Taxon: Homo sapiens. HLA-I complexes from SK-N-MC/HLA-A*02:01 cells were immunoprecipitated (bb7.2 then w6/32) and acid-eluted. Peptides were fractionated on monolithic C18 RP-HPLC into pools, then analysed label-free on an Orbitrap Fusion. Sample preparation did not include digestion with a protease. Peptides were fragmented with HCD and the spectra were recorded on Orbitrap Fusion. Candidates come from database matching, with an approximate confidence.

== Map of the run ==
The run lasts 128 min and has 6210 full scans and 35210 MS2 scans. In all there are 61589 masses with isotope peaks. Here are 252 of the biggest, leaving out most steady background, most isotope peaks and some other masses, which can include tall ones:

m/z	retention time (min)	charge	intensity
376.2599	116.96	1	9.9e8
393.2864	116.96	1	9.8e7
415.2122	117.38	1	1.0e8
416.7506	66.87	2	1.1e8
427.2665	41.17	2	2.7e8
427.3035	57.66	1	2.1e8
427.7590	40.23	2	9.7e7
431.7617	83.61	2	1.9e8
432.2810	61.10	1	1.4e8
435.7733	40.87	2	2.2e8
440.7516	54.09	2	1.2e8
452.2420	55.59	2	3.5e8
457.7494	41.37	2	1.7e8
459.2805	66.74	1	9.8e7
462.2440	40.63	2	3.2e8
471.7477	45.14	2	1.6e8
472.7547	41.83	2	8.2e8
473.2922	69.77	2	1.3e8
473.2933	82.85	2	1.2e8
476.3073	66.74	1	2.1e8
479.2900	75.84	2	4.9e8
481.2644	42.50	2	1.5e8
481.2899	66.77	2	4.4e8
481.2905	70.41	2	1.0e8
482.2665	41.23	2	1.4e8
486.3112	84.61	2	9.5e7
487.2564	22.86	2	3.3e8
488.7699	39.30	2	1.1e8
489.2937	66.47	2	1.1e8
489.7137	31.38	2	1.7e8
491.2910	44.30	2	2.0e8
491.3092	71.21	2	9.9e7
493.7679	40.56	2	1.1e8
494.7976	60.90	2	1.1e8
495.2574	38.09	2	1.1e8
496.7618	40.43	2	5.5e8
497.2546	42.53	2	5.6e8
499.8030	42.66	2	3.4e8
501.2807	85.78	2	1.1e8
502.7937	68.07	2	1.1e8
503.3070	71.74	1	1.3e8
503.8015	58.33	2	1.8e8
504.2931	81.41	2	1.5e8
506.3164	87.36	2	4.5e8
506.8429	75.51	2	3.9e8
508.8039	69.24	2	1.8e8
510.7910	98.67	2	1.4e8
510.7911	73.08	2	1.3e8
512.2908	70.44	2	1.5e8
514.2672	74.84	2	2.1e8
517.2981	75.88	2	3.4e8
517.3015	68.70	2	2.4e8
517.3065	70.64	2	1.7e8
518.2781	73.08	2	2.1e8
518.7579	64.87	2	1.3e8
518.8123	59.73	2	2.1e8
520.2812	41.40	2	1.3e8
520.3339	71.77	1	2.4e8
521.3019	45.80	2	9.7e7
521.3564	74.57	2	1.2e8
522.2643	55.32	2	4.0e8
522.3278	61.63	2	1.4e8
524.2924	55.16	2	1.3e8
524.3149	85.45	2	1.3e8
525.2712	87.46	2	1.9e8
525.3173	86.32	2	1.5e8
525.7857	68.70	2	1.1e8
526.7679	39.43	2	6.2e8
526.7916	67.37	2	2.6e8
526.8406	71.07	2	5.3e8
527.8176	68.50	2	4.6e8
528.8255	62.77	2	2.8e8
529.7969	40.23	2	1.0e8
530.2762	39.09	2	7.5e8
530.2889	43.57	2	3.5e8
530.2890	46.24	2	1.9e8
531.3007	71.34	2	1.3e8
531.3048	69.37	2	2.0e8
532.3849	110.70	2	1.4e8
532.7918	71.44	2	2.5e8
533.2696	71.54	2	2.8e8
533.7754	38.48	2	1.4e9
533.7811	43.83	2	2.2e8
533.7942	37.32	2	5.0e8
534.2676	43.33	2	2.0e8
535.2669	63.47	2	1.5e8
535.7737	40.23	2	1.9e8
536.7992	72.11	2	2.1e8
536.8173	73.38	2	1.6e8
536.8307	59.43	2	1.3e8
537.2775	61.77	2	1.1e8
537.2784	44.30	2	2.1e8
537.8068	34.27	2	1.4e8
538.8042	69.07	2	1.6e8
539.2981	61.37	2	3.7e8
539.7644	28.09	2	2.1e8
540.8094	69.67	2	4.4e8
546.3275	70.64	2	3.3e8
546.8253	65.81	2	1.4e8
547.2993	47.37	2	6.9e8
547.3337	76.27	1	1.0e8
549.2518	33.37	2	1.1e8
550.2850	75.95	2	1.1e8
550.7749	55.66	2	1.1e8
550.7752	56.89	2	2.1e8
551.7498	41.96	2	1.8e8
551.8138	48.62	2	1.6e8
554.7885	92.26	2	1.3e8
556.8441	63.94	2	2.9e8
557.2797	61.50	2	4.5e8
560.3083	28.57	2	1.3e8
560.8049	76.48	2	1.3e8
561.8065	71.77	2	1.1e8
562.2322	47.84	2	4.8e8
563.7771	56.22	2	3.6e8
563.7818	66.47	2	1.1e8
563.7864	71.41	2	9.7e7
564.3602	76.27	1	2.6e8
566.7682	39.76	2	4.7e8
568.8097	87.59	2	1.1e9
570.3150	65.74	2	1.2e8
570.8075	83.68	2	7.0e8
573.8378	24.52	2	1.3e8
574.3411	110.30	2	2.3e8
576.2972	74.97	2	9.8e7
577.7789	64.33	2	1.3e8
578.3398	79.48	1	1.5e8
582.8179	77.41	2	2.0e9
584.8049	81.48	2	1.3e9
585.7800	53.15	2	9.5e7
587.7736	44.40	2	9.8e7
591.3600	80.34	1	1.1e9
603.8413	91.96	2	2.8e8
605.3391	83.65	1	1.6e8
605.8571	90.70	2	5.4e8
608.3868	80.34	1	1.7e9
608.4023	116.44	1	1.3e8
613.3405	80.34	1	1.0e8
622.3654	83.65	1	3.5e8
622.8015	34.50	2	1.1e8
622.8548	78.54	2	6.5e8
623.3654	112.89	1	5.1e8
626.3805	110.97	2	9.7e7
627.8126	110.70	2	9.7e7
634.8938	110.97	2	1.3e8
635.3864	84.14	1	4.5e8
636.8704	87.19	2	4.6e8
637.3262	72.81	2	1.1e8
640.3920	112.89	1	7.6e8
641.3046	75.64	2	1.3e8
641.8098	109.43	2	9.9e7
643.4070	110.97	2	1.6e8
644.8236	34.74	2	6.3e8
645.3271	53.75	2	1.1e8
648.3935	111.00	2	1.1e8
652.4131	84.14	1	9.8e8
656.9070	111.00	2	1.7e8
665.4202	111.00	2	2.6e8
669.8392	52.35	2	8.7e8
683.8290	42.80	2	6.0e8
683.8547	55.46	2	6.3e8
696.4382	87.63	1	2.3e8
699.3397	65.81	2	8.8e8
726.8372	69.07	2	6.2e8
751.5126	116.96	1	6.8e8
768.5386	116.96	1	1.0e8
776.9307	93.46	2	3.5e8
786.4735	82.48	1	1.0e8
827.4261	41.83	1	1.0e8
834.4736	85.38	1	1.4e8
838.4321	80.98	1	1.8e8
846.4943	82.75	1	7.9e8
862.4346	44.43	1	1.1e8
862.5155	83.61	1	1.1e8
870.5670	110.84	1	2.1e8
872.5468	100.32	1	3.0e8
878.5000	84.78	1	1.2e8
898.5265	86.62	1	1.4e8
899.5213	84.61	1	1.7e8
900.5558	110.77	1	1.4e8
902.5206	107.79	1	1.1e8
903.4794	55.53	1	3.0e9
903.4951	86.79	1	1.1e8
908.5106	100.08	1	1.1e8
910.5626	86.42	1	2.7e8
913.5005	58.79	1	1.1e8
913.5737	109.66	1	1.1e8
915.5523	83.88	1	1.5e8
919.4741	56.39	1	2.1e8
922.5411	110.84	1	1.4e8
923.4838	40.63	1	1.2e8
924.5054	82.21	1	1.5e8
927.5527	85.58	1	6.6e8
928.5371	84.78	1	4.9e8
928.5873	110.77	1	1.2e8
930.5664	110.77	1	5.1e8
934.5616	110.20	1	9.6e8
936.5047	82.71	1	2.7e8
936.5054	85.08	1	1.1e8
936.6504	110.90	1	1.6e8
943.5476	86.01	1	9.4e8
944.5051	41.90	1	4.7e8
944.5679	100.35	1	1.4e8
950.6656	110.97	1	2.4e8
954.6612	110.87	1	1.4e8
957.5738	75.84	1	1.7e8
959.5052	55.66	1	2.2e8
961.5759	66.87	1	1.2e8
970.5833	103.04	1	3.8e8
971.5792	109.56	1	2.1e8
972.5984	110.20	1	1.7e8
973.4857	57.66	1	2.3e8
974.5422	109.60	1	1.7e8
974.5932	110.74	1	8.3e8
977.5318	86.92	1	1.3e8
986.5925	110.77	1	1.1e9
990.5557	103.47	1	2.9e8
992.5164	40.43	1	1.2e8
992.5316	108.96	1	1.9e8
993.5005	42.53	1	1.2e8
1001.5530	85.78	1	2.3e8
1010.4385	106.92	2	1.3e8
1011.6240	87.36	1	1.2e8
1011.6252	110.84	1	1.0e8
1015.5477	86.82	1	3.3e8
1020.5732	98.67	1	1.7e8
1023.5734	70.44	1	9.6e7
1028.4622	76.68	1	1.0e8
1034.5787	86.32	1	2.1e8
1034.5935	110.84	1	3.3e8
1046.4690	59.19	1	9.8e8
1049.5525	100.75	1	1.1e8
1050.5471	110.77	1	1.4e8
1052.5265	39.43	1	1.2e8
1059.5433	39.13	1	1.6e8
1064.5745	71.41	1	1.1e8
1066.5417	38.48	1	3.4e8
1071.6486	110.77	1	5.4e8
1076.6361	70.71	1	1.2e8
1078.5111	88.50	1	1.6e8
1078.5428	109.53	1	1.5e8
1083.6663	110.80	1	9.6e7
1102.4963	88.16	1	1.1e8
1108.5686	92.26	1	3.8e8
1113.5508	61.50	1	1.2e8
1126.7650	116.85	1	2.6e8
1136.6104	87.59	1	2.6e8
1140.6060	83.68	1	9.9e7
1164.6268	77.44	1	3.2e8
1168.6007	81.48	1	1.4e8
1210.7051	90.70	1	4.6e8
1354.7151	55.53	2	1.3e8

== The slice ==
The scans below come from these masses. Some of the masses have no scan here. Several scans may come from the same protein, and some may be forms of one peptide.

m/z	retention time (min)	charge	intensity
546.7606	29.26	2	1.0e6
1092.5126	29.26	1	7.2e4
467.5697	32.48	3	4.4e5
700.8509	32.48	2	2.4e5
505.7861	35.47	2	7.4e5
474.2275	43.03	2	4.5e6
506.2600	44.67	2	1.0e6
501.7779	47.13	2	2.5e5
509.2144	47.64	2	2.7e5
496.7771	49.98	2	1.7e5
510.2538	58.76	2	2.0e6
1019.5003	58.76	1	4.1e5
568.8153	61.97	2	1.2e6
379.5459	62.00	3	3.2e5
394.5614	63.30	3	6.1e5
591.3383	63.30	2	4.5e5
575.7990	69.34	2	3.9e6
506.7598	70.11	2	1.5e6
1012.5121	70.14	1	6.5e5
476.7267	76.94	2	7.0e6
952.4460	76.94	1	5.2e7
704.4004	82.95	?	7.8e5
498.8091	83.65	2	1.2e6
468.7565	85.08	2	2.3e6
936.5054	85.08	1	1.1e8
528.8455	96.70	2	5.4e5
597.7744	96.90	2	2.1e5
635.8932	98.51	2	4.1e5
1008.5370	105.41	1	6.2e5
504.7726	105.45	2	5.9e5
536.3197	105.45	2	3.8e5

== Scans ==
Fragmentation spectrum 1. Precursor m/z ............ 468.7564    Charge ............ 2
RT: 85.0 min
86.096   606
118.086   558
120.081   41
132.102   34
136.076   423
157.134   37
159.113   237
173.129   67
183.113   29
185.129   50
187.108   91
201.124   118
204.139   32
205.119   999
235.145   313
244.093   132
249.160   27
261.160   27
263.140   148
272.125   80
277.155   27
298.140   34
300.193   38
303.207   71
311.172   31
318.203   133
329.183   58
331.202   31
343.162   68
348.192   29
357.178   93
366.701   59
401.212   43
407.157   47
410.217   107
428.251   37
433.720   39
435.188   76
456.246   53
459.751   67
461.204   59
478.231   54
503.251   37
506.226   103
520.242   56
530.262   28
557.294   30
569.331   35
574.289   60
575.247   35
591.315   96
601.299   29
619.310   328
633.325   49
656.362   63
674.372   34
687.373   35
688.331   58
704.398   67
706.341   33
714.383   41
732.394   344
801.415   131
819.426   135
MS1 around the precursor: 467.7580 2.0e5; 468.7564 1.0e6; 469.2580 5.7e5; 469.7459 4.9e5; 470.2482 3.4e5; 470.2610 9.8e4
Suggested sequence: YVGDAILSV (0.99)
From: Beta-1-syntrophin (SNTB1, Q13884)
Peaks accounted for: {"immonium L/I": 86.096, "y1+": 118.086, "immonium Y": 136.076, "int(AI-CO)": 157.134, "int(LS-CO)": 173.129, "int(LS-H2O)": 183.113, "int(AI)": 185.129, "y2-H2O+": 187.108, "int(LS)": 201.124, "y2+": 205.119, "a2+": 235.145, "int(GDA)": 244.093, "b2+": 263.140, "int(VGD)": 272.125, "y3-H2O+": 300.193, "y3+": 318.203, "int(VGDA)": 343.162, "int(GDAI)": 357.178, "b4+": 435.188, "precursor-H2O++": 459.751, "a5+": 478.231, "b5+": 506.226, "a6+": 591.315, "b6-H2O+": 601.299, "b6+": 619.310, "y7-H2O+": 656.362, "y7+": 674.372, "a7+": 704.398, "b7-H2O+": 714.383, "b7+": 732.394, "b8-H2O+": 801.415, "b8+": 819.426}

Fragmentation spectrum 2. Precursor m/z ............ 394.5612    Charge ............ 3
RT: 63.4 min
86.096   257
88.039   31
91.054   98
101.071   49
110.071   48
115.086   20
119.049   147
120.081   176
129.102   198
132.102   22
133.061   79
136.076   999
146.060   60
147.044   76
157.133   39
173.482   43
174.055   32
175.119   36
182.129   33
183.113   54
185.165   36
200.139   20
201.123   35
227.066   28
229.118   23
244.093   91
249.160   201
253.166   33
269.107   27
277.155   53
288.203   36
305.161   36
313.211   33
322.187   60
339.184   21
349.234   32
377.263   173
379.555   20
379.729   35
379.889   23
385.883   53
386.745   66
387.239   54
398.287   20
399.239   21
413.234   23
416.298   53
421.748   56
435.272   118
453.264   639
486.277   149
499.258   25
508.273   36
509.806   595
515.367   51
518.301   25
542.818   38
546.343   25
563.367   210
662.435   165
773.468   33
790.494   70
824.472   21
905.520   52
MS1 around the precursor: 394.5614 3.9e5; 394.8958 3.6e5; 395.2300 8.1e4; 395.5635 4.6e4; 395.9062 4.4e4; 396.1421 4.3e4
Suggested sequence: YLDQVKIRF (0.99)
From: Paired amphipathic helix protein Sin3b (SIN3B, O75182)
Peaks accounted for: {"immonium L/I": 86.096, "immonium D": 88.039, "immonium Q": 101.071, "immonium F": 120.081, "immonium Y": 136.076, "int(LD-CO)": 201.123, "int(LD)": 229.118, "int(DQ)": 244.093, "a2+": 249.160, "b2+": 277.155, "y2-NH3+": 305.161, "y2+": 322.187, "y6-NH3++": 387.239, "int(KIR)": 398.287, "y3+": 435.272, "y7++": 453.264, "y8++": 509.806, "y4-NH3+": 546.343, "y4+": 563.367, "y5+": 662.435, "y6-NH3+": 773.468, "y6+": 790.494, "y7+": 905.520}

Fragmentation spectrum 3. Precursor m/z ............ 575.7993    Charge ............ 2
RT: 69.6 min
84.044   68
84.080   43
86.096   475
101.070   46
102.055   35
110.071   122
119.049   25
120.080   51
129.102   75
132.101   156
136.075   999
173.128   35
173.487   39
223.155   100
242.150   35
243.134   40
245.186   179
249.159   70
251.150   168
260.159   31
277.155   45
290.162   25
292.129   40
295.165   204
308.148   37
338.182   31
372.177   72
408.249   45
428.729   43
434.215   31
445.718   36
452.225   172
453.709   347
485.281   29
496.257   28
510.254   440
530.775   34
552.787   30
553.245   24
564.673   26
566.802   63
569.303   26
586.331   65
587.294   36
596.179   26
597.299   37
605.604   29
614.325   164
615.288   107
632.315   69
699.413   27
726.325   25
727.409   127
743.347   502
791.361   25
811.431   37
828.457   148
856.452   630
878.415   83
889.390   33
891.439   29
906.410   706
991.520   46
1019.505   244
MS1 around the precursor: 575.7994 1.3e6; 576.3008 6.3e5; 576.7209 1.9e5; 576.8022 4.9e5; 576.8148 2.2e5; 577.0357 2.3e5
Suggested sequence: HLSNYQYLL (0.99)
From: Protein FAN (NSMAF, Q92636)
Peaks accounted for: {"immonium Q-NH3": 84.044, "immonium L/I": 86.096, "immonium Q": 101.070, "immonium H": 110.071, "y1+": 132.101, "immonium Y": 136.075, "a2+": 223.155, "y2+": 245.186, "int(YL-CO)": 249.159, "b2+": 251.150, "int(YL)": 277.155, "int(YQ)": 292.129, "b5++": 308.148, "b3+": 338.182, "b6++": 372.177, "y3+": 408.249, "b4-H2O+": 434.215, "b4+": 452.225, "b7++": 453.709, "b8++": 510.254, "a5+": 587.294, "b5+": 615.288, "b6-NH3+": 726.325, "b6+": 743.347, "a7+": 878.415, "b7-NH3+": 889.390, "b7+": 906.410}
Probably co-isolated: RLSQELEYL/2 at m/z 575.81, with y2+ 295.165, b4+ 485.281, b5+ 614.325, b6+ 727.409, b7+ 856.452

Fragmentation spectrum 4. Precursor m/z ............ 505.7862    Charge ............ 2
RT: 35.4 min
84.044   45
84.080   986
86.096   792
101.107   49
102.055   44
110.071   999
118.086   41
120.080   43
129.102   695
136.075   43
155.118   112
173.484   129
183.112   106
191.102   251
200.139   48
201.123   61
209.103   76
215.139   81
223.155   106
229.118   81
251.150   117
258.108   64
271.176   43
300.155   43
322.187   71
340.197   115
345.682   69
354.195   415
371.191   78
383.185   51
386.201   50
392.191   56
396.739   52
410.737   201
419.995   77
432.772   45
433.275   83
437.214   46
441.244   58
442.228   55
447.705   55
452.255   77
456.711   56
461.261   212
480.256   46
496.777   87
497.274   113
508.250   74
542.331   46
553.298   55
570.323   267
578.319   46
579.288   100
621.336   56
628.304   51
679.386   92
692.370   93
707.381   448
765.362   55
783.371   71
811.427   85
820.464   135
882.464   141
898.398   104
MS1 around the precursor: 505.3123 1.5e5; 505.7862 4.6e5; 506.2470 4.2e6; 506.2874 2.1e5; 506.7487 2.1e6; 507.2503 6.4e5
Suggested sequence: KAADLAHITA (0.99)
From: DNA replication factor Cdt1 (CDT1, Q9H211)
Peaks accounted for: {"immonium K-NH3": 84.080, "immonium L/I": 86.096, "a1+": 101.107, "immonium H": 110.071, "b2-NH3+": 183.112, "y2+": 191.102, "b2+": 200.139, "int(DL-CO)": 201.123, "int(AH)": 209.103, "int(IT)": 215.139, "int(HI-CO)": 223.155, "int(DL)": 229.118, "int(HI)": 251.150, "int(AAD)": 258.108, "b3+": 271.176, "int(ADL)": 300.155, "int(LAH)": 322.187, "b7-NH3++": 345.682, "b7++": 354.195, "int(AADL)": 371.191, "b4+": 386.201, "b8++": 410.737, "int(DLAH)": 437.214, "y4+": 441.244, "b9-H2O++": 452.255, "b9++": 461.261, "precursor-H2O++": 496.777, "precursor-NH3++": 497.274, "a6+": 542.331, "b6-NH3+": 553.298, "b6+": 570.323, "a7+": 679.386, "b7+": 707.381, "y8+": 811.427, "b8+": 820.464, "y9+": 882.464}

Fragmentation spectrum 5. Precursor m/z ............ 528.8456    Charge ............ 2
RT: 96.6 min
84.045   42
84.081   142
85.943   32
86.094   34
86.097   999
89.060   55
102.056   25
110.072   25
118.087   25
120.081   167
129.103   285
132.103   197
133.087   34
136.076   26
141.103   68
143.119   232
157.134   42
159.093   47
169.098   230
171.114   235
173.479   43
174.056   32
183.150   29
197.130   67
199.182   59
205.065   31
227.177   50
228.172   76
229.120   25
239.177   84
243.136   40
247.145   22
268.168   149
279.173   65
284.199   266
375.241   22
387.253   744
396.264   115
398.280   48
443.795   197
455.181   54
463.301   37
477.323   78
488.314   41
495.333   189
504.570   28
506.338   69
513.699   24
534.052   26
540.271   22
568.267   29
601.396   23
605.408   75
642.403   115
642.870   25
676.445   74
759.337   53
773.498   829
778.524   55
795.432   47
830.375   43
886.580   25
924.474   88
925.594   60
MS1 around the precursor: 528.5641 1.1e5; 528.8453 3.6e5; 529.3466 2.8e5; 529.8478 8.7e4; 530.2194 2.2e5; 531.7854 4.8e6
Suggested sequence: GLLPAVKVFL (0.99)
From: Nonsense-mediated mRNA decay factor SMG5 (SMG5, Q9UPR3)
Peaks accounted for: {"immonium K-NH3": 84.081, "immonium L/I": 86.097, "immonium F": 120.081, "y1+": 132.103, "int(PA-CO)": 141.103, "a2+": 143.119, "int(PA)": 169.098, "b2+": 171.114, "int(LL-CO)": 199.182, "int(LL)": 227.177, "int(VK)": 228.172, "int(VF)": 247.145, "int(PAV)": 268.168, "y2+": 279.173, "b3+": 284.199, "int(KVF)": 375.241, "y7++": 387.253, "int(PAVK)": 396.264, "int(AVKV)": 398.280, "y8++": 443.795, "b9++": 463.301, "int(PAVKV)": 495.333, "y4+": 506.338, "y5+": 605.408, "int(PAVKVF)": 642.403, "y6+": 676.445, "y7+": 773.498, "b8+": 778.524, "y8+": 886.580, "b9+": 925.594}

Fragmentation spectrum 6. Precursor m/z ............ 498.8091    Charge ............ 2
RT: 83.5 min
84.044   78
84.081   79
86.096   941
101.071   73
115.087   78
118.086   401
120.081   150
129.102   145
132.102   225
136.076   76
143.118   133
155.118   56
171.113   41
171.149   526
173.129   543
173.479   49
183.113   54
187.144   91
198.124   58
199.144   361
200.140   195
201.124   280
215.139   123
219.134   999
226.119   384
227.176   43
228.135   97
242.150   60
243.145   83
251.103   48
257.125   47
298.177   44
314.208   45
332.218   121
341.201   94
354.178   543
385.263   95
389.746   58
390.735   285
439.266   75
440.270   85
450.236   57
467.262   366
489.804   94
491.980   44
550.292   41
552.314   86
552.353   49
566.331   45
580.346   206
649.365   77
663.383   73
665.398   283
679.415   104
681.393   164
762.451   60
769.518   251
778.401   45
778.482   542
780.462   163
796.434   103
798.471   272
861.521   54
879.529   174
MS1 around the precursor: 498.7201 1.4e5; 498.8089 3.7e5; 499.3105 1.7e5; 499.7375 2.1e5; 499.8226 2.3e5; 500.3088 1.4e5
Suggested sequence: VVPQQLLTV (0.99)
From: Sterol regulatory element-binding protein 1 (SREBF1, P36956)
Peaks accounted for: {"immonium Q-NH3": 84.044, "immonium L/I": 86.096, "immonium Q": 101.071, "y1+": 118.086, "a2+": 171.149, "int(LT-CO)": 187.144, "int(PQ-CO)": 198.124, "b2+": 199.144, "y2-H2O+": 201.124, "int(LT)": 215.139, "y2+": 219.134, "int(PQ)": 226.119, "int(LL)": 227.176, "int(QL)": 242.150, "int(QQ)": 257.125, "y3-H2O+": 314.208, "y3+": 332.218, "int(PQQ)": 354.178, "int(PQQL)": 467.262, "precursor-H2O++": 489.804, "b5+": 552.314, "int(PQQLL)": 580.346, "b6+": 665.398, "int(PQQLLT)": 681.393, "b7+": 778.482, "y7-H2O+": 780.462, "y7+": 798.471, "b8-H2O+": 861.521, "b8+": 879.529}

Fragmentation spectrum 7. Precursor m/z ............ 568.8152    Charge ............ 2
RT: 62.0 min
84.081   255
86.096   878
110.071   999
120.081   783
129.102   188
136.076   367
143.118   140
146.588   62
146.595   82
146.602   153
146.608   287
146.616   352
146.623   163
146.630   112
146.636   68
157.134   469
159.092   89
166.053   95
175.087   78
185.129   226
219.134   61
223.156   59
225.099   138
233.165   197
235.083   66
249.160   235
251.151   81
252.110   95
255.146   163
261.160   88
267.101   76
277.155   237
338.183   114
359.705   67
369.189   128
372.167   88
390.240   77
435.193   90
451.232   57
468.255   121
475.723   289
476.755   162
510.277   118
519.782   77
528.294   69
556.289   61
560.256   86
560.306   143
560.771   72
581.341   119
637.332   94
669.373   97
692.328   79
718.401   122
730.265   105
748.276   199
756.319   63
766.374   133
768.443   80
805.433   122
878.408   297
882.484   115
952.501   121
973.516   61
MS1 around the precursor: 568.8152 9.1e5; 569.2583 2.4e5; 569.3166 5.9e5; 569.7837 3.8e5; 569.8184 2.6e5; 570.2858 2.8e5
Suggested sequence: ALFSHLVNHV (0.99)
From: Nonsense-mediated mRNA decay factor SMG5 (SMG5, Q9UPR3)
Peaks accounted for: {"immonium L/I": 86.096, "immonium H": 110.071, "immonium F": 120.081, "a2+": 157.134, "b2+": 185.129, "int(HL-CO)": 223.156, "int(SH)": 225.099, "int(HL)": 251.151, "int(NH)": 252.110, "y2+": 255.146, "int(SHL)": 338.183, "y6++": 359.705, "y3+": 369.189, "int(FSH)": 372.167, "y4-NH3+": 451.232, "y4+": 468.255, "y8++": 476.755, "b9++": 510.277, "a5+": 528.294, "b5+": 556.289, "precursor-NH3++": 560.306, "y5+": 581.341, "b6+": 669.373, "y6+": 718.401, "b7+": 768.443, "y7+": 805.433, "b8+": 882.484, "y8+": 952.501}
Probably co-isolated: FLWKEPATM[+15.9949]/2 at m/z 569.78, with y1+ 166.053, b2+ 261.160, y2+ 267.101, y4+ 435.193, y6+ 692.328, y7+ 878.408, b8+ 973.516

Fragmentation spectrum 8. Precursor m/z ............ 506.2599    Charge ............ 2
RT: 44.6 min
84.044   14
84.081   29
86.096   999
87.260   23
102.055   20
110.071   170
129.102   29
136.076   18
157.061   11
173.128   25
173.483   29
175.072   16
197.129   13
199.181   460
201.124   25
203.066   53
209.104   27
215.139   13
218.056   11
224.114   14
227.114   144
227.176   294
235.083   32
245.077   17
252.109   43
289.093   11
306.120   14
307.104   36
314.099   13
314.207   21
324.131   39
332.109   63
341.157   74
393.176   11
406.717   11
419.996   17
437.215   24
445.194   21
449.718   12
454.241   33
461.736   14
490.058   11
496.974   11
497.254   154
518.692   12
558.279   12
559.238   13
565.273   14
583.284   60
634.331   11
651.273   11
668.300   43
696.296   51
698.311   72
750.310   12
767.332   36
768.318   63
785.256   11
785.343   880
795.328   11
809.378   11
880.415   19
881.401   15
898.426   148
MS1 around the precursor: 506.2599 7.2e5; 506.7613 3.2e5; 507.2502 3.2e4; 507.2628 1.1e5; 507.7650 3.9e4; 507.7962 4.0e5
Suggested sequence: ILSDELNHA (0.99)
From: Serine palmitoyltransferase 2 (SPTLC2, O15270)
Peaks accounted for: {"immonium E-H2O": 84.044, "immonium L/I": 86.096, "immonium E": 102.055, "immonium H": 110.071, "int(LS-CO)": 173.128, "int(SD-CO)": 175.072, "a2+": 199.181, "int(LS)": 201.124, "int(SD)": 203.066, "y2-H2O+": 209.104, "int(NH-CO)": 224.114, "y2+": 227.114, "b2+": 227.176, "int(DE)": 245.077, "int(NH)": 252.109, "int(SDE-H2O)": 314.099, "b3+": 314.207, "y3-NH3+": 324.131, "int(SDE)": 332.109, "y3+": 341.157, "y7++": 393.176, "y4-NH3+": 437.215, "int(LSDE)": 445.194, "y8++": 449.718, "y4+": 454.241, "b8++": 461.736, "precursor-H2O++": 497.254, "b5+": 558.279, "y5-H2O+": 565.273, "y5+": 583.284, "y6+": 698.311, "y7-H2O+": 767.332, "y7-NH3+": 768.318, "y7+": 785.343, "y8-H2O+": 880.415, "y8-NH3+": 881.401, "y8+": 898.426}

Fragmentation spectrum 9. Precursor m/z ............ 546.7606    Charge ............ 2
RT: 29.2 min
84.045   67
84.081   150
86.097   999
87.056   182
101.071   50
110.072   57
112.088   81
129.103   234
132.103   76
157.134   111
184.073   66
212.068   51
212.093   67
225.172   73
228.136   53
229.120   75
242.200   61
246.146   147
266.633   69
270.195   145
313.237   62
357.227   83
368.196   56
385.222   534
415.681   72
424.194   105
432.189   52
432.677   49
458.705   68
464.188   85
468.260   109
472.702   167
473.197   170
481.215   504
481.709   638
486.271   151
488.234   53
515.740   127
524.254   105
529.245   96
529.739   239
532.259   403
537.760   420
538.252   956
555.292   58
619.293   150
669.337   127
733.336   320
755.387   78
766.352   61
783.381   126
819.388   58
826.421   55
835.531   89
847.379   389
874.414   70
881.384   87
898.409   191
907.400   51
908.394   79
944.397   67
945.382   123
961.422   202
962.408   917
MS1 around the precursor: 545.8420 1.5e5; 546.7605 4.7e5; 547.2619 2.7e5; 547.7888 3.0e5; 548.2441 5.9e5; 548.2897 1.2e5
Suggested sequence: RLDM[+15.9949]SNNNL (0.99)
From: Leucine-rich repeat transmembrane protein FLRT3 (FLRT3, Q9NZU0)
Peaks accounted for: {"immonium L/I": 86.097, "immonium N": 87.056, "immonium R-NH3": 112.088, "y1+": 132.103, "y2-H2O+": 228.136, "y2-NH3+": 229.120, "a2+": 242.200, "y2+": 246.146, "b4++": 266.633, "b2+": 270.195, "a3+": 357.227, "b3-NH3+": 368.196, "b3+": 385.222, "b7-NH3++": 415.681, "b7++": 424.194, "b4-CH4SO+": 468.260, "b8-NH3++": 472.702, "b8++": 481.215, "b4+": 532.259, "precursor-H2O++": 537.760, "precursor-NH3++": 538.252, "b5-CH4SO+": 555.292, "b5+": 619.293, "b6-CH4SO+": 669.337, "b6+": 733.336, "b7-CH4SO+": 783.381, "a7+": 819.388, "b7+": 847.379, "b8-NH3+": 944.397, "b8+": 961.422}

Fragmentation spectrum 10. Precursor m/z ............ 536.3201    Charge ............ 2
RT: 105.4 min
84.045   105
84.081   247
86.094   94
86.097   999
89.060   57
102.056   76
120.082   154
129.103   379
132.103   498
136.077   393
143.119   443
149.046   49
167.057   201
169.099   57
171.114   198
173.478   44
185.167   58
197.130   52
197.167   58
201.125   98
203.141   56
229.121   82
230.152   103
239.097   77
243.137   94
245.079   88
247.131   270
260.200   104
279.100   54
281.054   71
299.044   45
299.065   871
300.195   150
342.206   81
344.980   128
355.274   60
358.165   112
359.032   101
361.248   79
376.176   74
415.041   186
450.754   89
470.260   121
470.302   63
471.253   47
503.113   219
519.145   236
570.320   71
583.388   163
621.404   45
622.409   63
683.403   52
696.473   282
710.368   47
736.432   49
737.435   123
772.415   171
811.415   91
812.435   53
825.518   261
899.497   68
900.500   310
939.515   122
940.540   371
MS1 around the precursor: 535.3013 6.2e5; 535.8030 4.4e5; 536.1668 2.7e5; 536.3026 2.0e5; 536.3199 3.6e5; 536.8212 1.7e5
Suggested sequence: KLLDLIEDL (0.99)
From: Kinesin-like protein KIF20B (KIF20B, Q96Q89)
Peaks accounted for: {"immonium E-H2O": 84.045, "immonium K-NH3": 84.081, "immonium L/I": 86.097, "immonium E": 102.056, "y1+": 132.103, "y2-H2O+": 229.121, "y2+": 247.131, "int(LLD)": 342.206, "b3+": 355.274, "y3-H2O+": 358.165, "y3+": 376.176, "b4+": 470.302, "y4-H2O+": 471.253, "b5+": 583.388, "b6+": 696.473, "b7+": 825.518, "b8+": 940.540}
Probably co-isolated: GLYDFLTKL/2 at m/z 535.30, with b2+ 171.114, y2+ 260.200, y3+ 361.248, y5+ 621.404, y6+ 736.432, y7+ 899.497

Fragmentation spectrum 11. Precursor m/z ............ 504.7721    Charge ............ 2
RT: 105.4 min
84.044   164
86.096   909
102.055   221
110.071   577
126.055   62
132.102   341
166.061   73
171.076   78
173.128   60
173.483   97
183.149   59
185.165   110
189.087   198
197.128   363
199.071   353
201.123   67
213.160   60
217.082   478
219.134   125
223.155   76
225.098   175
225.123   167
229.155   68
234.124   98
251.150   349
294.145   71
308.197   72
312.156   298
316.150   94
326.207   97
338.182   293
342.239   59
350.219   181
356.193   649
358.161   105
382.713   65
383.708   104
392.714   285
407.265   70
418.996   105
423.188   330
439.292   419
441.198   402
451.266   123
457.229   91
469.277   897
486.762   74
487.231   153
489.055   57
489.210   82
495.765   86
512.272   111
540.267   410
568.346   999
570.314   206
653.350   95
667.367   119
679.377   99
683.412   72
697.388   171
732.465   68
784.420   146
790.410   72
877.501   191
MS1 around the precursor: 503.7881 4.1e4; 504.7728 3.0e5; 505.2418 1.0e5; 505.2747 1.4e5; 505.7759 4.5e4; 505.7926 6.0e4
Suggested sequence: VDPEVLHSL (0.95)
From: Angiopoietin-related protein 4 (ANGPTL4, Q9BY76)
Peaks accounted for: {"immonium E-H2O": 84.044, "immonium L/I": 86.096, "immonium E": 102.055, "immonium H": 110.071, "y1+": 132.102, "y2-H2O+": 201.123, "y2+": 219.134, "int(LH-CO)": 223.155, "int(HS)": 225.098, "int(LH)": 251.150, "b3-H2O+": 294.145, "b3+": 312.156, "y3-H2O+": 338.182, "int(VLH)": 350.219, "y3+": 356.193, "b4-H2O+": 423.188, "b4+": 441.198, "y4-H2O+": 451.266, "y4+": 469.277, "precursor-H2O++": 495.765, "a5+": 512.272, "b5+": 540.267, "y5+": 568.346, "b6+": 653.350, "y6-H2O+": 679.377, "y6+": 697.388, "b7+": 790.410}
Probably co-isolated: VLDELPPLI/2 at m/z 504.80, with b2+ 213.160, y3+ 342.239, y4+ 439.292, b4+ 457.229, b5+ 570.314, b6+ 667.367, b8+ 877.501

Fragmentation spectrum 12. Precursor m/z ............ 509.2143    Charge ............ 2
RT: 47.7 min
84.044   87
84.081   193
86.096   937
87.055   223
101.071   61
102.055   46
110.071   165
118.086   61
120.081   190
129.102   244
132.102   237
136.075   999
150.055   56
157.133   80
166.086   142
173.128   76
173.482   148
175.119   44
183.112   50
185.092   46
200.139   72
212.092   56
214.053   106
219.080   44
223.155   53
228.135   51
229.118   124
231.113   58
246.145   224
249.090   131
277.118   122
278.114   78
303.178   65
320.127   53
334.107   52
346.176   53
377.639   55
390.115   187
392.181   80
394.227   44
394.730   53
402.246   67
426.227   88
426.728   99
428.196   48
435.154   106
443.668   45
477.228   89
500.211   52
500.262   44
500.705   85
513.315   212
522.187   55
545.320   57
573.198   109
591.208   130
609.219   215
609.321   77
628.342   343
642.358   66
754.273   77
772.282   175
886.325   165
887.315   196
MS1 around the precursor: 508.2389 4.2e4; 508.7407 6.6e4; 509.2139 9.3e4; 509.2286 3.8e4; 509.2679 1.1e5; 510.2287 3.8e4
Suggested sequence: TM[+15.9949]ADSSYNL (0.99)
From: Fermitin family homolog 2 (FERMT2, Q96AC1)
Peaks accounted for: {"immonium L/I": 86.096, "immonium N": 87.055, "y1+": 132.102, "immonium Y": 136.075, "b2-CH4SO+": 185.092, "int(M[+15.9949]A)": 219.080, "y2-H2O+": 228.135, "y2-NH3+": 229.118, "y2+": 246.145, "b2+": 249.090, "int(YN)": 278.114, "b3+": 320.127, "int(M[+15.9949]AD)": 334.107, "y3-NH3+": 392.181, "b4+": 435.154, "precursor-H2O++": 500.211, "precursor-NH3++": 500.705, "b5+": 522.187, "b6-H2O+": 591.208, "b6+": 609.219, "b7-H2O+": 754.273, "b7+": 772.282, "b8+": 886.325}

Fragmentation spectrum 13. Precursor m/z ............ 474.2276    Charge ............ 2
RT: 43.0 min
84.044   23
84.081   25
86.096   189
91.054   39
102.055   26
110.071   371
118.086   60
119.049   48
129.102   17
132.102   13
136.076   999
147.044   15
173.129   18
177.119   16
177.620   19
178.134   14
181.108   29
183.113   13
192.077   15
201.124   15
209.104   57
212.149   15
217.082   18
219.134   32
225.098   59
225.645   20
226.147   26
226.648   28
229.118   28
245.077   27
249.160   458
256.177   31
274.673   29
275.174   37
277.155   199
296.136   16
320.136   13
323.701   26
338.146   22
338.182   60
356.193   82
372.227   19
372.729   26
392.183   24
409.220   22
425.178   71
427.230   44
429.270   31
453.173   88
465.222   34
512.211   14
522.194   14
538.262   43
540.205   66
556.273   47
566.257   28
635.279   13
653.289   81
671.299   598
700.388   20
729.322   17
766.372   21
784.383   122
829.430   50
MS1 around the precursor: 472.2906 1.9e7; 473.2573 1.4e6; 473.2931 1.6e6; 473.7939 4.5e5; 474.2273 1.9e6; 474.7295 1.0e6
Suggested sequence: YLDEAHSI (0.60) / YIDEAHSI (0.40)
From: Serine palmitoyltransferase 2 (SPTLC2, O15270) (or a close relative)
Peaks accounted for (best match): {"immonium E-H2O": 84.044, "immonium L/I": 86.096, "immonium E": 102.055, "immonium H": 110.071, "y1+": 132.102, "immonium Y": 136.076, "int(AH-CO)": 181.108, "y2-H2O+": 201.124, "int(AH)": 209.104, "int(DE-CO)": 217.082, "y2+": 219.134, "int(HS)": 225.098, "int(LD)": 229.118, "int(DE)": 245.077, "a2+": 249.160, "b2+": 277.155, "int(AHS)": 296.136, "int(EAH-H2O)": 320.136, "int(EAH)": 338.146, "y3-H2O+": 338.182, "y3+": 356.193, "b3+": 392.183, "y4-H2O+": 409.220, "int(EAHS)": 425.178, "y4+": 427.230, "int(DEAH)": 453.173, "precursor-H2O++": 465.222, "y5-H2O+": 538.262, "y5+": 556.273, "y6-H2O+": 653.289, "y6+": 671.299, "b6+": 729.322, "y7-H2O+": 766.372, "y7+": 784.383}

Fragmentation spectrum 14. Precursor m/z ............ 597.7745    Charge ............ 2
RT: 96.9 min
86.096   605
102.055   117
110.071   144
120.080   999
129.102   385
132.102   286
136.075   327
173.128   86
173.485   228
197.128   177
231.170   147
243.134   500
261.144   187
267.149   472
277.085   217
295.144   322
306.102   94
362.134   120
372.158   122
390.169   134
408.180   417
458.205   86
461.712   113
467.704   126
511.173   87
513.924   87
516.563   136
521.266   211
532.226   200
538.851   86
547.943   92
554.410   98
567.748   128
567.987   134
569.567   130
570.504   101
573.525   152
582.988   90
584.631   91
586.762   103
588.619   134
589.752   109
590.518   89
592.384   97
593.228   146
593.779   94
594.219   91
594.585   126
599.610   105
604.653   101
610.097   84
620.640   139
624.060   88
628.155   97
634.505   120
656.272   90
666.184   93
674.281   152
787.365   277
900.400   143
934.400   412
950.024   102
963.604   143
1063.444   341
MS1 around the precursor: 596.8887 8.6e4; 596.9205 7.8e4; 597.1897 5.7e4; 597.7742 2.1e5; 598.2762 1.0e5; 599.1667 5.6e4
Suggested sequence: FFYSEIM[+15.9949]EL (0.99)
From: Protein lifeguard 4 (TMBIM4, Q9HC24)
Peaks accounted for: {"immonium L/I": 86.096, "immonium E": 102.055, "immonium F": 120.080, "y1+": 132.102, "immonium Y": 136.075, "y2-H2O+": 243.134, "y2+": 261.144, "a2+": 267.149, "int(M[+15.9949]E)": 277.085, "b2+": 295.144, "y3-H2O+": 390.169, "y3+": 408.180, "b3+": 458.205, "y4+": 521.266, "b5-H2O+": 656.272, "b5+": 674.281, "b6+": 787.365, "y7+": 900.400, "b7+": 934.400, "b8+": 1063.444}

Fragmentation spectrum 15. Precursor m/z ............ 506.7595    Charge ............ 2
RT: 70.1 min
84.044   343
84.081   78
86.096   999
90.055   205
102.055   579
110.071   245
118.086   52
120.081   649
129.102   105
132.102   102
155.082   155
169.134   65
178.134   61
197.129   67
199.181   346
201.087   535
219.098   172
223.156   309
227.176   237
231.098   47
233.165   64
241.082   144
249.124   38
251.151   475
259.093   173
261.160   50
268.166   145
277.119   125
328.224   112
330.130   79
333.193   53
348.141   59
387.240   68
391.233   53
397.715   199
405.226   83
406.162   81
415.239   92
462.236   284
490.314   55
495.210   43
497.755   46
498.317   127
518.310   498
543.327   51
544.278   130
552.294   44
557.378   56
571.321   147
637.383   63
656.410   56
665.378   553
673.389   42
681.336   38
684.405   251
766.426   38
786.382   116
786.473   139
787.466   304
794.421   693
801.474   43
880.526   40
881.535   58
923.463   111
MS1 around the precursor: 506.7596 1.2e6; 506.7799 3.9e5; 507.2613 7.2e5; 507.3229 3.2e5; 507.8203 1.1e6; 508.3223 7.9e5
Suggested sequence: HLPGLFEEA (0.99)
From: Adenylosuccinate synthetase isozyme 2 (ADSS2, P30520) (or a close relative)
Peaks accounted for: {"immonium E-H2O": 84.044, "immonium L/I": 86.096, "y1+": 90.055, "immonium E": 102.055, "immonium H": 110.071, "immonium F": 120.081, "int(PG)": 155.082, "y2-H2O+": 201.087, "y2+": 219.098, "a2+": 223.156, "int(EE-CO)": 231.098, "int(LF-CO)": 233.165, "int(EE-H2O)": 241.082, "int(FE-CO)": 249.124, "b2+": 251.151, "int(EE)": 259.093, "int(LF)": 261.160, "int(LPG)": 268.166, "int(FE)": 277.119, "y3-H2O+": 330.130, "b6++": 333.193, "y3+": 348.141, "b7++": 397.715, "b4+": 405.226, "int(FEE)": 406.162, "b8++": 462.236, "a5+": 490.314, "y4+": 495.210, "precursor-H2O++": 497.755, "b5+": 518.310, "int(PGLFE)": 544.278, "a6+": 637.383, "b6+": 665.378, "a7+": 766.426, "b7+": 794.421, "b8+": 923.463}

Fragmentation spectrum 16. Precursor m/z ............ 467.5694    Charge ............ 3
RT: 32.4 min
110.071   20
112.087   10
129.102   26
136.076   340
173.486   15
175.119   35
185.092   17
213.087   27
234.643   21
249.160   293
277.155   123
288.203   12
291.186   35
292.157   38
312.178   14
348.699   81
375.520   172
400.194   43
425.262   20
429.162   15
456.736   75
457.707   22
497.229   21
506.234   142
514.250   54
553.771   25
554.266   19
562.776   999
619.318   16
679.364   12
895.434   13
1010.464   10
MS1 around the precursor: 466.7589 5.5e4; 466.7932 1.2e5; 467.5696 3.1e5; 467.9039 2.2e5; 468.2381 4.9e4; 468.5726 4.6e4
Suggested sequence: YLPDTDDRHRI (0.99)
From: Transcription factor p65 (RELA, Q04206)
Peaks accounted for: {"immonium H": 110.071, "immonium R-NH3": 112.087, "immonium Y": 136.076, "int(PD-CO)": 185.092, "int(PD)": 213.087, "a2+": 249.160, "b2+": 277.155, "y2+": 288.203, "y4++": 291.186, "y5++": 348.699, "y9+++": 375.520, "y3+": 425.262, "int(PDTD)": 429.162, "y7++": 456.736, "y8++": 514.250, "y9-H2O++": 553.771, "y9-NH3++": 554.266, "y9++": 562.776, "y10++": 619.318, "y5-NH3+": 679.364, "y7-NH3+": 895.434, "y8-NH3+": 1010.464}

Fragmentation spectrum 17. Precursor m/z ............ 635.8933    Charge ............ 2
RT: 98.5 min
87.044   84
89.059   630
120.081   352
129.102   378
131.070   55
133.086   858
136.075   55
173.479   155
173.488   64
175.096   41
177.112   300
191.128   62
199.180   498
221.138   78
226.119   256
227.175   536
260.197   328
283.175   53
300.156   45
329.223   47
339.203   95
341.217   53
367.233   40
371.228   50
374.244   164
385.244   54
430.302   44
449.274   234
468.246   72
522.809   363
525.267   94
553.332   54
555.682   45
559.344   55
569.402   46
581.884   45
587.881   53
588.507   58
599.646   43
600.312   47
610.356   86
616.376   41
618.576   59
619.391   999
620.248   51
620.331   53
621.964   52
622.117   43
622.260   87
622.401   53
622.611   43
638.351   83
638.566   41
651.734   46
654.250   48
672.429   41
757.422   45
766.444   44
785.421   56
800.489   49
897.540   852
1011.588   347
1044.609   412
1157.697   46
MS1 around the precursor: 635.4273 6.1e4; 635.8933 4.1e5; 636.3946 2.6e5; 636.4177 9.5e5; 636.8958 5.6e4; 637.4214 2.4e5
Suggested sequence: LLFPQIEGIKI (0.99)
From: F-box only protein 22 (FBXO22, Q8NEZ5)
Peaks accounted for: {"immonium F": 120.081, "a2+": 199.180, "int(PQ)": 226.119, "b2+": 227.175, "y2+": 260.197, "int(IEG)": 300.156, "int(PQI)": 339.203, "b3+": 374.244, "y4+": 430.302, "y8++": 449.274, "int(PQIE)": 468.246, "y9++": 522.809, "int(PQIEG)": 525.267, "y5+": 559.344, "int(PQIEGI)": 638.351, "y6+": 672.429, "y7+": 800.489, "y8+": 897.540, "b9+": 1011.588, "y9+": 1044.609, "y10+": 1157.697}

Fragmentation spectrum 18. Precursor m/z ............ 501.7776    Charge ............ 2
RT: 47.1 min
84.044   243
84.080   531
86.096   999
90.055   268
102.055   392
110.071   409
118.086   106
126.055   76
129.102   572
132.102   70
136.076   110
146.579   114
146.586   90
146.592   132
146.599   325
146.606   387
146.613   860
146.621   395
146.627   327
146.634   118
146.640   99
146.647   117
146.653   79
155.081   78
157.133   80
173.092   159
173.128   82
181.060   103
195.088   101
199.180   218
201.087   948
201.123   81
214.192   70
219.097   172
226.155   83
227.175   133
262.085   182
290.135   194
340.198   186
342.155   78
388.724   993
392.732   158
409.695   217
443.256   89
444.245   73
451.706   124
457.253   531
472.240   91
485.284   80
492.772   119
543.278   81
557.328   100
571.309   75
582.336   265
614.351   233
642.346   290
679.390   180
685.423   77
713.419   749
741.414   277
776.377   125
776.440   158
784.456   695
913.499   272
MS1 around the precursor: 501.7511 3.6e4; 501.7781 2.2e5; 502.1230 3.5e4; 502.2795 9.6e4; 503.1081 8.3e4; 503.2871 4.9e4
Suggested sequence: KISDLGVAEA (0.99)
From: Serine/threonine-protein kinase STK11 (STK11, Q15831)
Peaks accounted for: {"immonium E-H2O": 84.044, "immonium K-NH3": 84.080, "immonium L/I": 86.096, "y1+": 90.055, "immonium E": 102.055, "y2-H2O+": 201.087, "a2+": 214.192, "y2+": 219.097, "y3+": 290.135, "b8++": 392.732, "b4+": 444.245, "b9++": 457.253, "precursor-H2O++": 492.772, "b5+": 557.328, "b6+": 614.351, "a7+": 685.423, "b7+": 713.419, "b8+": 784.456, "b9+": 913.499}

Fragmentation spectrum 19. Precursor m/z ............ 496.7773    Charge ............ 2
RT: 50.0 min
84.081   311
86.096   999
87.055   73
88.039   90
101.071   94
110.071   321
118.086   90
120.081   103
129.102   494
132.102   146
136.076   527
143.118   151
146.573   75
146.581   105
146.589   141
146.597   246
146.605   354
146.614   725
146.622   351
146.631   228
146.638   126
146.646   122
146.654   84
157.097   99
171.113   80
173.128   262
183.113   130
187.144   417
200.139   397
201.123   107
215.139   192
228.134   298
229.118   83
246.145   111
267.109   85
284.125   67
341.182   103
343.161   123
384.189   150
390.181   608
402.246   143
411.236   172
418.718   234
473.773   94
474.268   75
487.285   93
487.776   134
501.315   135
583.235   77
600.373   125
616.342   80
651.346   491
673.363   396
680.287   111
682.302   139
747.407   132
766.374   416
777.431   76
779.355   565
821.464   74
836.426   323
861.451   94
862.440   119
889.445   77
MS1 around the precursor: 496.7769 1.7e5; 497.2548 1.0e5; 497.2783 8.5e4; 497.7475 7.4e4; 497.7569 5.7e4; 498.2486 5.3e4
Suggested sequence: GISTKLM[+15.9949]NI (0.40) / KTLGSLM[+15.9949]NI (0.40) / anything else (0.20)
Peaks accounted for (best match): {"immonium K-NH3": 84.081, "immonium L/I": 86.096, "immonium N": 87.055, "y1+": 132.102, "a2+": 143.118, "b2+": 171.113, "y2-H2O+": 228.134, "y2-NH3+": 229.118, "y2+": 246.145, "b4-H2O+": 341.182, "b5+": 487.285, "precursor-H2O++": 487.776, "b6+": 600.373, "b7+": 747.407, "b8+": 861.451}

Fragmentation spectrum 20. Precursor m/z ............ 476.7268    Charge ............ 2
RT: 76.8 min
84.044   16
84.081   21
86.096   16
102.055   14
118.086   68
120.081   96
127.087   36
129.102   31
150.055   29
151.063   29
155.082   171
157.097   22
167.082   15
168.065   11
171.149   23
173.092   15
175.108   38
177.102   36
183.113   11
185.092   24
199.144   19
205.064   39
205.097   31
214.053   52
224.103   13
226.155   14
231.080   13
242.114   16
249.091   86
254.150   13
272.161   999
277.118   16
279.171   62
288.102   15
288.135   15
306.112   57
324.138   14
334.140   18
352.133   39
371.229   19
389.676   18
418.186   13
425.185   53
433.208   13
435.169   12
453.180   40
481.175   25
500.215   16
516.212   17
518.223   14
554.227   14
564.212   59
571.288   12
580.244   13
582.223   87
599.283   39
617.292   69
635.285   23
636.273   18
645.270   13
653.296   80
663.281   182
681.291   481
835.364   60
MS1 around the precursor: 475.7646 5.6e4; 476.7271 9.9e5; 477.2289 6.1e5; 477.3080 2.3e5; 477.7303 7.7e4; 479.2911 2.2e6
Suggested sequence: TM[+15.9949]GFEVPGV (0.99)
From: HBS1-like protein (HBS1L, Q9Y450)
Peaks accounted for: {"immonium E-H2O": 84.044, "immonium E": 102.055, "y1+": 118.086, "immonium F": 120.081, "int(PG-CO)": 127.087, "int(PG)": 155.082, "y2-H2O+": 157.097, "y2+": 175.108, "int(GF-CO)": 177.102, "b2-CH4SO+": 185.092, "int(M[+15.9949]G)": 205.064, "int(GF)": 205.097, "b2-H2O+": 231.080, "b3-CH4SO+": 242.114, "b2+": 249.091, "y3-H2O+": 254.150, "y3+": 272.161, "int(FE)": 277.118, "b3-H2O+": 288.102, "b3+": 306.112, "int(GFE)": 334.140, "int(M[+15.9949]GF)": 352.133, "y4+": 371.229, "a4+": 425.185, "int(GFEV)": 433.208, "b4-H2O+": 435.169, "b4+": 453.180, "int(M[+15.9949]GFE)": 481.175, "b5-CH4SO+": 518.223, "a5+": 554.227, "b5-H2O+": 564.212, "b5+": 582.223, "b6-CH4SO+": 617.292, "a6+": 653.296, "b6-H2O+": 663.281, "b6+": 681.291, "b8+": 835.364}

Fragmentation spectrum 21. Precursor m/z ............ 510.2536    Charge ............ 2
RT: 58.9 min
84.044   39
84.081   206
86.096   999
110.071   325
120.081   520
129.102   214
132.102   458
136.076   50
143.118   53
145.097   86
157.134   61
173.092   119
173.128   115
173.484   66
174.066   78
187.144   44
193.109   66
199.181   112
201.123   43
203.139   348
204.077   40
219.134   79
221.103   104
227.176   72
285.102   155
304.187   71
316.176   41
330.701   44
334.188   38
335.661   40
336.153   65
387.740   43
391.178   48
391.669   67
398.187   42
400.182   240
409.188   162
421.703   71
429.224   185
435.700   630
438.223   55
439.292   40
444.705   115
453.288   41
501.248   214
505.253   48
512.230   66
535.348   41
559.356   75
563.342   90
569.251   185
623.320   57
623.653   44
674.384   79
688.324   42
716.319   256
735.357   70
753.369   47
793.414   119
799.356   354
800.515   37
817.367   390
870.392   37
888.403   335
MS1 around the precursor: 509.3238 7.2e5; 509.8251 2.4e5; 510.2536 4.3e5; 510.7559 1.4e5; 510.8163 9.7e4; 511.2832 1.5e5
Suggested sequence: HM[+15.9949]INGFTAL (0.99)
From: Adenylosuccinate synthetase isozyme 2 (ADSS2, P30520)
Peaks accounted for: {"immonium L/I": 86.096, "immonium H": 110.071, "immonium F": 120.081, "y1+": 132.102, "int(TA-CO)": 145.097, "int(TA)": 173.092, "y2+": 203.139, "b2-CH4SO+": 221.103, "b2+": 285.102, "y3+": 304.187, "b3-CH4SO+": 334.188, "b3+": 398.187, "b7-H2O++": 400.182, "b7++": 409.188, "b8-H2O++": 435.700, "b8++": 444.705, "precursor-H2O++": 501.248, "b5-CH4SO+": 505.253, "b4+": 512.230, "b5+": 569.251, "a6+": 688.324, "b6+": 716.319, "b7-CH4SO+": 753.369, "b7-H2O+": 799.356, "b7+": 817.367, "b8-H2O+": 870.392, "b8+": 888.403}

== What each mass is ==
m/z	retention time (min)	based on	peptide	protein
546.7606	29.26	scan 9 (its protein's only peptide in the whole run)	RLDM[+15.9949]SNNNL	FLRT3 (rests on one peptide)
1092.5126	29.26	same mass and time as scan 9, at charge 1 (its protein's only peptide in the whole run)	RLDM[+15.9949]SNNNL	FLRT3 (rests on one peptide)
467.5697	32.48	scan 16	YLPDTDDRHRI	RELA
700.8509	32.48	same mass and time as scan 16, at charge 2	YLPDTDDRHRI	RELA
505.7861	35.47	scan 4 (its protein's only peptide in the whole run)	KAADLAHITA	CDT1 (rests on one peptide)
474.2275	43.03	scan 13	YLDEAHSI (I or L uncertain)	SPTLC2 (or a close relative)
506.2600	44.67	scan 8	ILSDELNHA	SPTLC2
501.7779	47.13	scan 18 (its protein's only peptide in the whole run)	KISDLGVAEA	STK11 (rests on one peptide)
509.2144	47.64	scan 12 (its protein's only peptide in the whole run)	TM[+15.9949]ADSSYNL	FERMT2 (rests on one peptide)
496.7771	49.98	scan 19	GISTKLM[+15.9949]NI (only a guess)	-
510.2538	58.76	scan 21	HM[+15.9949]INGFTAL	ADSS2
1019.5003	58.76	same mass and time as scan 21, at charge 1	HM[+15.9949]INGFTAL	ADSS2
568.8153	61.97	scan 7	ALFSHLVNHV	SMG5
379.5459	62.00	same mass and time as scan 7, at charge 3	ALFSHLVNHV	SMG5
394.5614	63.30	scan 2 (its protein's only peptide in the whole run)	YLDQVKIRF	SIN3B (rests on one peptide)
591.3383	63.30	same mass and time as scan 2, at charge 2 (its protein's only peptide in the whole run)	YLDQVKIRF	SIN3B (rests on one peptide)
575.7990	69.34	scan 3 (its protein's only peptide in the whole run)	HLSNYQYLL	NSMAF (rests on one peptide)
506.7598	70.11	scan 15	HLPGLFEEA	ADSS2 (or a close relative)
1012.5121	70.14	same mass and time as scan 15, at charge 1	HLPGLFEEA	ADSS2 (or a close relative)
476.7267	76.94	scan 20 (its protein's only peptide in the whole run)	TM[+15.9949]GFEVPGV	HBS1L (rests on one peptide)
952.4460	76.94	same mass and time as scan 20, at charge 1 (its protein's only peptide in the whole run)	TM[+15.9949]GFEVPGV	HBS1L (rests on one peptide)
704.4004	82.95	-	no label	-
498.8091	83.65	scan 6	VVPQQLLTV	SREBF1
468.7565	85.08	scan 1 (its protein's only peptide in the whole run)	YVGDAILSV	SNTB1 (rests on one peptide)
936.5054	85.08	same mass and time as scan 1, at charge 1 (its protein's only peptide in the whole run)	YVGDAILSV	SNTB1 (rests on one peptide)
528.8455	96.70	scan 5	GLLPAVKVFL	SMG5
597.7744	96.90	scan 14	FFYSEIM[+15.9949]EL	TMBIM4
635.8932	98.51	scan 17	LLFPQIEGIKI	FBXO22
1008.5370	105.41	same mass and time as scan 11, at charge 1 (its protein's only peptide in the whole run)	VDPEVLHSL	ANGPTL4 (rests on one peptide)
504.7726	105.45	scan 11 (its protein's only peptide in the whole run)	VDPEVLHSL	ANGPTL4 (rests on one peptide)
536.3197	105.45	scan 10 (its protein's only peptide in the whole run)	KLLDLIEDL	KIF20B (rests on one peptide)

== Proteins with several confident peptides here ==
- Scans 5 and 7: 2 peptides of Nonsense-mediated mRNA decay factor SMG5 (SMG5, Q9UPR3). These scans cover residues 386-395 and 653-662 of its 1016 residues.
- Scans 8 and 13: 2 peptides of Serine palmitoyltransferase 2 (SPTLC2, O15270). These scans cover residues 256-264 and 342-349 of its 562 residues. 1 of the peptides could also come from a close relative.
- Scans 15 and 21: 2 peptides of Adenylosuccinate synthetase isozyme 2 (ADSS2, P30520). These scans cover residues 102-110 and 350-358 of its 456 residues. 1 of the peptides could also come from a close relative.